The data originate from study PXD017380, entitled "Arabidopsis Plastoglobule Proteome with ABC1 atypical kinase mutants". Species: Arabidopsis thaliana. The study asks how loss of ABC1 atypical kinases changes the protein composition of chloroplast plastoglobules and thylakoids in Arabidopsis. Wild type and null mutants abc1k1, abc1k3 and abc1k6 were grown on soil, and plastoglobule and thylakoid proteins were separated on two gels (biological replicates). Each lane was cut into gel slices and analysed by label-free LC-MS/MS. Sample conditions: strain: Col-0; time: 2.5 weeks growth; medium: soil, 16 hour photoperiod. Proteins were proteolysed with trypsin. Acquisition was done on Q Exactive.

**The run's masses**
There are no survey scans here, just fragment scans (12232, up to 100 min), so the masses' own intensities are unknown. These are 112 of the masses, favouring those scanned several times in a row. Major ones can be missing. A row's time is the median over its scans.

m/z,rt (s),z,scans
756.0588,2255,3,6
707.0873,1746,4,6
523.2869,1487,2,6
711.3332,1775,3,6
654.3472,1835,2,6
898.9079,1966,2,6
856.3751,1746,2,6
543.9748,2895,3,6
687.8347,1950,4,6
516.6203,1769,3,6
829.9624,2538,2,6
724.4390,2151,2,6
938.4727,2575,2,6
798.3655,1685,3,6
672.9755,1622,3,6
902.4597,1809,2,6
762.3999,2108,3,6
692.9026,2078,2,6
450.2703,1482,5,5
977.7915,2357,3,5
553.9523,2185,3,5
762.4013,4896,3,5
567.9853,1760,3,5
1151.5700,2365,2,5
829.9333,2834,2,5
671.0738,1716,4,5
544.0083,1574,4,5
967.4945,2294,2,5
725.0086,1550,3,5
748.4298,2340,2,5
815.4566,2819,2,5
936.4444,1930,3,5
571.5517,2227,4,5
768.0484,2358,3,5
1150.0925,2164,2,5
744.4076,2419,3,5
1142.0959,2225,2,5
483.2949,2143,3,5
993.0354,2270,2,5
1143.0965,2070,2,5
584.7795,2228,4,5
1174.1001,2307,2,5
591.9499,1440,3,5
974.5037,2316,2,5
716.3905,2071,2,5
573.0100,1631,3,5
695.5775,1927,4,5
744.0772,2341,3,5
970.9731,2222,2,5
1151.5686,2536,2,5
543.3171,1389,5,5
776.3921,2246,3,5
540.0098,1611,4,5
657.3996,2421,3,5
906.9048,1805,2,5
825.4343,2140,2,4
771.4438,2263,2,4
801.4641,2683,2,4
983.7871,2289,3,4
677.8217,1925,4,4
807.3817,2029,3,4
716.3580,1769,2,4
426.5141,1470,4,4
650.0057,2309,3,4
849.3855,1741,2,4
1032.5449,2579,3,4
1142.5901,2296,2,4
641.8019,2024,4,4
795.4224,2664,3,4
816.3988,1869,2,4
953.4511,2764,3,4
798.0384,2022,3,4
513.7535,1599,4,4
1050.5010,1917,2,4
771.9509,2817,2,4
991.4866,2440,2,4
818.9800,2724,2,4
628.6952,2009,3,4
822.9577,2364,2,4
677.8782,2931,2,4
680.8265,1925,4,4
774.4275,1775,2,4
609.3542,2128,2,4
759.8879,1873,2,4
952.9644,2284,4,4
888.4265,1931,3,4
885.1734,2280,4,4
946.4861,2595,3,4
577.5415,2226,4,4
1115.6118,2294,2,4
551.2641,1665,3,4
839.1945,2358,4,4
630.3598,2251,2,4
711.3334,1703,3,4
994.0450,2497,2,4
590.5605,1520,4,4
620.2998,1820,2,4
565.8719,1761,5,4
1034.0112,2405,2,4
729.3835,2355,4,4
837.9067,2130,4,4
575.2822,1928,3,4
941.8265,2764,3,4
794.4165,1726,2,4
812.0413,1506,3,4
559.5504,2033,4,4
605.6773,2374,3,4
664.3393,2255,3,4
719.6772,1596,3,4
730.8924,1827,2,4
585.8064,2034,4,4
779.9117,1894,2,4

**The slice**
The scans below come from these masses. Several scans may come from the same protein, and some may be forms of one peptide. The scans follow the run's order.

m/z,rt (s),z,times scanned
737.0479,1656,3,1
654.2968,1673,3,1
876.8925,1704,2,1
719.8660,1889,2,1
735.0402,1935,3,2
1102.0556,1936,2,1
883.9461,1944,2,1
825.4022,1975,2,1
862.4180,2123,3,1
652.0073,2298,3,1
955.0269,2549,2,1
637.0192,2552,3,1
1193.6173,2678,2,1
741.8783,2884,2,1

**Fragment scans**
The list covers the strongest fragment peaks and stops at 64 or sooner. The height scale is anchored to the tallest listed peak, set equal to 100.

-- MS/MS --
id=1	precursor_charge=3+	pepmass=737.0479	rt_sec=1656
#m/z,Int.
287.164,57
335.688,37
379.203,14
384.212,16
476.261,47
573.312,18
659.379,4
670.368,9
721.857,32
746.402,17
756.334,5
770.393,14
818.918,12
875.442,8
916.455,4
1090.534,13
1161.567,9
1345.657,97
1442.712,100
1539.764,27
Ion assignments:
* 659.38 = y6
* 746.40 = y7
* 875.44 = y8
* 1090.53 = y10
* 1161.57 = y11
* 1345.66 = y13
* 1442.71 = y14
* 721.86 = y14^2
* 1539.76 = y15
* 770.39 = y15^2
* 818.92 = y16^2
* 379.20 = b4
* 476.26 = b5
* 573.31 = b6
* 287.16 = b6^2
* 670.37 = b7
* 335.69 = b7^2
* 384.21 = b8^2
Hits:
* GHLAPPPPPPSASQESVENGIK | 98%

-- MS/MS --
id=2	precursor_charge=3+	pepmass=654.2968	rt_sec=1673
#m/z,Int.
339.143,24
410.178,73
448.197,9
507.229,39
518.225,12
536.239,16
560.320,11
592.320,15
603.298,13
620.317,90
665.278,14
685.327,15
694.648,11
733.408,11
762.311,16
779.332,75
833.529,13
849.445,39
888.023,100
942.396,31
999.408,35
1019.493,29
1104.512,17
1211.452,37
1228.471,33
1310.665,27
Ion assignments:
* 536.24 = y4
* 665.28 = y5
* 779.33 = y6
* 942.40 = y7
* 999.41 = y8
* 1228.47 = y10
* 339.14 = b3
* 410.18 = b4
* 507.23 = b5
* 620.32 = b6
* 733.41 = b7
* 1019.49 = b10
* 518.23 = y4-H2O
* 762.31 = y6-NH3
* 1211.45 = y10-NH3
* 603.30 = b6-NH3
* 592.32 = a6
Hits:
* SHNAPILDNGYNEEEMK | 99%

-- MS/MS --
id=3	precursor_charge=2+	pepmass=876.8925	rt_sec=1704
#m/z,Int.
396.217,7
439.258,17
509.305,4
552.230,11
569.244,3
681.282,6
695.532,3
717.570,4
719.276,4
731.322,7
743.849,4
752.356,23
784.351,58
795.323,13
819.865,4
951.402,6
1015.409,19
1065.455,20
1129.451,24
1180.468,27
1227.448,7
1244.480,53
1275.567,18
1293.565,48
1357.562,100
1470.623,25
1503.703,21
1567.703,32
Ion assignments:
* 552.23 = y4
* 681.28 = y5
* 795.32 = y6
* 1015.41 = y8
* 1129.45 = y9
* 1244.48 = y10
* 1357.56 = y11
* 1470.62 = y12
* 1567.70 = y13
* 784.35 = y13^2
* 819.87 = y14^2
* 396.22 = b4
* 509.31 = b5
* 731.32 = y6-CH4SO
* 1065.46 = y9-CH4SO
* 1227.45 = y10-NH3
* 1293.57 = y11-CH4SO
* 1503.70 = y13-CH4SO
* 752.36 = y13-CH4SO^2
* 439.26 = int. PILD
Hits:
* NAPILDNGYNEEEM(ox)K | 99%

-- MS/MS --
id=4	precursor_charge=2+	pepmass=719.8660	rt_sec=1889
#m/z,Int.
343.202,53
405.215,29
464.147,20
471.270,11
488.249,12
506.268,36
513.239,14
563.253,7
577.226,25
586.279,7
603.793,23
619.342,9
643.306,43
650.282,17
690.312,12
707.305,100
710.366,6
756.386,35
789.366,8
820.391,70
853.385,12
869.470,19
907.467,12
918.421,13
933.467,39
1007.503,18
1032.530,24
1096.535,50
Ion assignments:
* 563.25 = y5
* 650.28 = y6
* 707.31 = y7
* 820.39 = y8
* 933.47 = y9
* 1096.54 = y10
* 343.20 = b3
* 506.27 = b4
* 619.34 = b5
* 643.31 = y7-CH4SO
* 756.39 = y8-CH4SO
* 869.47 = y9-CH4SO
* 603.79 = y11-H2O^2
* 488.25 = b4-H2O
* 405.22 = int. IQY
Hits:
* TIQYLIGSGM(ox)DPK | 99%

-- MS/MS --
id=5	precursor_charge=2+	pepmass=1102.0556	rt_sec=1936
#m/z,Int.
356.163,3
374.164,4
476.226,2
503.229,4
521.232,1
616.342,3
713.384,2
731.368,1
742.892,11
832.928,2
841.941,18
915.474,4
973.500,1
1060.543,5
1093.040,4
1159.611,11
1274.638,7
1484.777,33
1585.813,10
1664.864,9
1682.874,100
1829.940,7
Ion assignments:
* 616.34 = y6
* 731.37 = y7
* 973.50 = y9
* 1060.54 = y10
* 1159.61 = y11
* 1274.64 = y12
* 1484.78 = y14
* 742.89 = y14^2
* 1585.81 = y15
* 1682.87 = y16
* 841.94 = y16^2
* 1829.94 = y17
* 915.47 = y17^2
* 374.16 = b4
* 521.23 = b5
* 1664.86 = y16-H2O
* 832.93 = y16-H2O^2
* 356.16 = b4-H2O
* 503.23 = b5-H2O
* 1093.04 = precursor-H2O^2
Hits:
* ASNTFPTPLDVSNKDDVAVGR | 99%

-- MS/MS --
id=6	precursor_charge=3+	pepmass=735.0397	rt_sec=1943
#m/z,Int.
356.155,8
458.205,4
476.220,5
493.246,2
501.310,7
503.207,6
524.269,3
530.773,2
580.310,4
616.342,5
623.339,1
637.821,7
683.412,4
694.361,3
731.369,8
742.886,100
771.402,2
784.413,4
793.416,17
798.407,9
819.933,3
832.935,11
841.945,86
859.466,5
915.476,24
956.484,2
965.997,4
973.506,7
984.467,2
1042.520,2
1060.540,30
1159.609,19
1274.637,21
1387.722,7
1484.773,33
The same neutral mass as scan 5, in a different charge state and at about the same time. The peaks in common include scan 5's y9, y10, y11, y12, y14, y14^2, y16^2 and y17^2.
Ion assignments:
* 501.31 = y5
* 616.34 = y6
* 731.37 = y7
* 859.47 = y8
* 973.51 = y9
* 1060.54 = y10
* 530.77 = y10^2
* 1159.61 = y11
* 580.31 = y11^2
* 1274.64 = y12
* 637.82 = y12^2
* 1387.72 = y13
* 694.36 = y13^2
* 1484.77 = y14
* 742.89 = y14^2
* 793.42 = y15^2
* 841.95 = y16^2
* 915.48 = y17^2
* 966.00 = y18^2
* 956.48 = y9-NH3
* 1042.52 = y10-H2O
* 784.41 = y15-H2O^2
* 832.94 = y16-H2O^2
* 356.16 = b4-H2O
* 524.27 = int. PTPLD
* 623.34 = int. PTPLDV
Hits:
* ASNTFPTPLDVSNKDDVAVGR | 99%

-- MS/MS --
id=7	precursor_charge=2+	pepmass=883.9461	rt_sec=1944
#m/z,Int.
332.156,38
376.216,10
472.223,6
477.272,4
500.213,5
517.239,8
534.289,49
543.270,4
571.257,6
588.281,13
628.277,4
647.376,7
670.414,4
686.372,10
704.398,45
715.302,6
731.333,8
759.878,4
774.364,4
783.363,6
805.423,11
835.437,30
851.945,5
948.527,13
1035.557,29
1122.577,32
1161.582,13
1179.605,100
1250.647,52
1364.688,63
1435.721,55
Ion assignments:
* 376.22 = y4
* 477.27 = y5
* 534.29 = y6
* 647.38 = y7
* 704.40 = y8
* 835.44 = y9
* 948.53 = y10
* 1035.56 = y11
* 1122.58 = y12
* 1179.61 = y13
* 1250.65 = y14
* 1364.69 = y15
* 1435.72 = y16
* 517.24 = b5
* 588.28 = b6
* 686.37 = y8-H2O
* 1161.58 = y13-H2O
* 783.36 = y17-NH3^2
* 500.21 = b5-NH3
* 571.26 = b6-NH3
* 628.28 = b7-NH3
* 715.30 = b8-NH3
* 851.95 = precursor-CH4SO^2
Hits:
* AIM(ox)ANAGSSLMGIGTATGK | 99%

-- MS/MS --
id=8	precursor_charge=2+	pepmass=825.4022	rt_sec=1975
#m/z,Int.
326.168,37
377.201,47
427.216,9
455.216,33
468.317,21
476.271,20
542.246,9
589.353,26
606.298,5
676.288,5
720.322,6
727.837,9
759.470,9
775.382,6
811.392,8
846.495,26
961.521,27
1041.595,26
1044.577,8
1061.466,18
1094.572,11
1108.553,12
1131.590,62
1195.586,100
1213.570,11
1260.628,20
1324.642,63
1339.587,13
Ion assignments:
* 377.20 = y3
* 476.27 = y4
* 589.35 = y5
* 759.47 = y7
* 846.50 = y8
* 961.52 = y9
* 1108.55 = y10
* 1195.59 = y11
* 1324.64 = y12
* 326.17 = b3
* 455.22 = b4
* 542.25 = b5
* 1061.47 = b10
* 1131.59 = y11-CH4SO
* 1260.63 = y12-CH4SO
* 427.22 = a4
Hits:
* DPLESM(ox)DSGILVTEK | 99%

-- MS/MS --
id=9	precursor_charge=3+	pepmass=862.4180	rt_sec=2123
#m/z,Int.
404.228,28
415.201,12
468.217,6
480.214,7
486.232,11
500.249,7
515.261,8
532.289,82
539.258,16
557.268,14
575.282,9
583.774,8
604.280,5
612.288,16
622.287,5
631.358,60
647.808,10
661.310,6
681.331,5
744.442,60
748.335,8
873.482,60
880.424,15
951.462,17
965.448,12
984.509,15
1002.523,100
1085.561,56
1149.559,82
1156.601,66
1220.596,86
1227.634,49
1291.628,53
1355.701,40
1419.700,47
Ion assignments:
* 404.23 = y3
* 532.29 = y4
* 631.36 = y5
* 744.44 = y6
* 873.48 = y7
* 1002.52 = y8
* 1149.56 = y9
* 575.28 = y9^2
* 1220.60 = y10
* 1291.63 = y11
* 1419.70 = y13
* 681.33 = b6
* 880.42 = b8
* 951.46 = b9
* 515.26 = y4-NH3
* 984.51 = y8-H2O
* 1085.56 = y9-CH4SO
* 1156.60 = y10-CH4SO
* 1227.63 = y11-CH4SO
* 1355.70 = y13-CH4SO
* 500.25 = b5-H2O
* 480.21 = int. STYQ
Hits:
* MVVSTYQAASGAGAAAM(ox)EELVQQTR | 99%

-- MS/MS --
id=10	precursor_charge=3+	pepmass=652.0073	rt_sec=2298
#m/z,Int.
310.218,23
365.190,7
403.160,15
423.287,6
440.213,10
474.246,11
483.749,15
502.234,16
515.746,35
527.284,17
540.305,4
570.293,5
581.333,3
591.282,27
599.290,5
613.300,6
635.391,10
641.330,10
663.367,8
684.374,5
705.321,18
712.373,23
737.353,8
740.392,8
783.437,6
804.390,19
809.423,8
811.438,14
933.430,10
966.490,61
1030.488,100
Ion assignments:
* 365.19 = y3
* 591.28 = y5
* 705.32 = y6
* 804.39 = y7
* 933.43 = y8
* 1030.49 = y9
* 515.75 = y9^2
* 403.16 = b4
* 502.23 = b5
* 599.29 = b6
* 712.37 = b7
* 811.44 = b8
* 527.28 = y5-CH4SO
* 641.33 = y6-CH4SO
* 740.39 = y7-CH4SO
* 966.49 = y9-CH4SO
* 483.75 = y9-CH4SO^2
* 613.30 = y11-NH3^2
* 684.37 = a7
* 440.21 = int. PEVN
Hits:
* MVDGVPLVIPEVNPEAM(ox)K | 99%

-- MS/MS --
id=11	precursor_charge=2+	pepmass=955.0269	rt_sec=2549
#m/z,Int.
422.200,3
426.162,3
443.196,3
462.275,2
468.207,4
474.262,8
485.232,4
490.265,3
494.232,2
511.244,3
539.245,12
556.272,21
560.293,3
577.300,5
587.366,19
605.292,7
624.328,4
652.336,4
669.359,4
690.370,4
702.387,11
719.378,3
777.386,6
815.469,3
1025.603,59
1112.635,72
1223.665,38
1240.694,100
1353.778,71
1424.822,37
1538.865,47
Ion assignments:
* 474.26 = y4
* 702.39 = y6
* 815.47 = y7
* 1025.60 = y9
* 1112.64 = y10
* 1240.69 = y11
* 1353.78 = y12
* 1424.82 = y13
* 1538.87 = y14
* 485.23 = b5
* 556.27 = b6
* 669.36 = b7
* 1223.67 = y11-NH3
* 468.21 = b5-NH3
* 539.25 = b6-NH3
* 652.34 = b7-NH3
Hits:
* DAALNAIQSPLLDIGIER | 99%

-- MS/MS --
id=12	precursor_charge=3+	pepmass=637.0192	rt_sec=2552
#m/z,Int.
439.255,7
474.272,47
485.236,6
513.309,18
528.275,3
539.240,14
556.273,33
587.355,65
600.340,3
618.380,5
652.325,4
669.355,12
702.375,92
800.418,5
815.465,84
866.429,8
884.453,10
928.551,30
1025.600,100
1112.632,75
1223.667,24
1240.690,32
Same neutral mass as scan 11, at another charge and at about the same time. Recurring here: scan 11's b6, b7, y4, y6, y7, y9, y10 and y11.
Ion assignments:
* 474.27 = y4
* 587.36 = y5
* 702.38 = y6
* 815.47 = y7
* 928.55 = y8
* 1025.60 = y9
* 513.31 = y9^2
* 1112.63 = y10
* 1240.69 = y11
* 485.24 = b5
* 556.27 = b6
* 669.36 = b7
* 884.45 = b9
* 1223.67 = y11-NH3
* 539.24 = b6-NH3
* 652.33 = b7-NH3
* 866.43 = b9-H2O
* 528.28 = a6
* 439.26 = int. PLLD
Hits:
* DAALNAIQSPLLDIGIER | 99%

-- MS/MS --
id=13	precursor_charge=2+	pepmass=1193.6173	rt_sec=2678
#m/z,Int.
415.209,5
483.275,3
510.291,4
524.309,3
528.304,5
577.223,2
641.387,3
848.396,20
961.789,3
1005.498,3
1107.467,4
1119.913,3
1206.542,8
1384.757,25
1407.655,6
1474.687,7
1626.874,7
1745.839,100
Ion assignments:
* 848.40 = y7
* 1107.47 = y10
* 1206.54 = y11
* 1745.84 = y16
* 528.30 = b5
* 641.39 = b6
* 510.29 = b5-H2O
* 577.22 = int. PYNSD
Hits:
* SLVDLLPEITVVSGDPYNSDPR | 60%
* none of these | 40%

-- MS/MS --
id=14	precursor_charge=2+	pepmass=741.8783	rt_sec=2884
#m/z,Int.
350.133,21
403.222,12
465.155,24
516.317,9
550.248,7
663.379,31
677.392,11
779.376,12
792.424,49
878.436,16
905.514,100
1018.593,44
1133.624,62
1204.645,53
Ion assignments:
* 403.22 = y3
* 516.32 = y4
* 663.38 = y5
* 792.42 = y6
* 905.51 = y7
* 1018.59 = y8
* 1133.62 = y9
* 1204.65 = y10
* 350.13 = b3
* 465.16 = b4
Hits:
* DYADILEFLVER | 99%

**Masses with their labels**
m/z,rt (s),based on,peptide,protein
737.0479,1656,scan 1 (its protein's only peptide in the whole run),GHLAPPPPPPSASQESVENGIK,CCR1 (rests on one peptide)
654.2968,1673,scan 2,SHNAPILDNGYNEEEMK,aspartate-semialdehyde dehydrogenase (Q9LQU9)
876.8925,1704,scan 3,NAPILDNGYNEEEM(ox)K,aspartate-semialdehyde dehydrogenase (Q9LQU9)
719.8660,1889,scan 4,TIQYLIGSGM(ox)DPK,S-ACP-DES5 (or a close relative)
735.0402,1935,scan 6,ASNTFPTPLDVSNKDDVAVGR,aspartate-semialdehyde dehydrogenase (Q9LQU9)
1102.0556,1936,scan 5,ASNTFPTPLDVSNKDDVAVGR,aspartate-semialdehyde dehydrogenase (Q9LQU9)
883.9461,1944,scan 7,AIM(ox)ANAGSSLMGIGTATGK,FTSZ2-1 (or a close relative)
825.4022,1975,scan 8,DPLESM(ox)DSGILVTEK,CHLI2
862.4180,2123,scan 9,MVVSTYQAASGAGAAAM(ox)EELVQQTR,aspartate-semialdehyde dehydrogenase (Q9LQU9)
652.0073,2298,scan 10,MVDGVPLVIPEVNPEAM(ox)K,aspartate-semialdehyde dehydrogenase (Q9LQU9)
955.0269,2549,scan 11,DAALNAIQSPLLDIGIER,FTSZ2-1 (or a close relative)
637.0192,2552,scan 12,DAALNAIQSPLLDIGIER,FTSZ2-1 (or a close relative)
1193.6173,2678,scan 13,SLVDLLPEITVVSGDPYNSDPR (uncertain),"CHLI2, if the peptide is right"
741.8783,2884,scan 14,DYADILEFLVER,S-ACP-DES5

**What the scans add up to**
- Scans 2, 3, 5, 6, 9 and 10: 5 peptides of aspartate-semialdehyde dehydrogenase (Q9LQU9). These scans cover residues 459-476, 514-538, 561-577 and 672-692 of its 730 residues.
- Scans 4 and 14: 2 peptides of Stearoyl-[acyl-carrier-protein] 9-desaturase 5, chloroplastic (S-ACP-DES5, Q9M879). These scans cover residues 200-212 and 328-339 of its 396 residues. 1 of the peptides could also come from a close relative.
- Scans 7, 11 and 12: 2 peptides of Cell division protein FtsZ homolog 2-1, chloroplastic (FTSZ2-1, O82533). These scans cover residues 325-343 and 348-365 of its 478 residues. Each could also come from a close relative.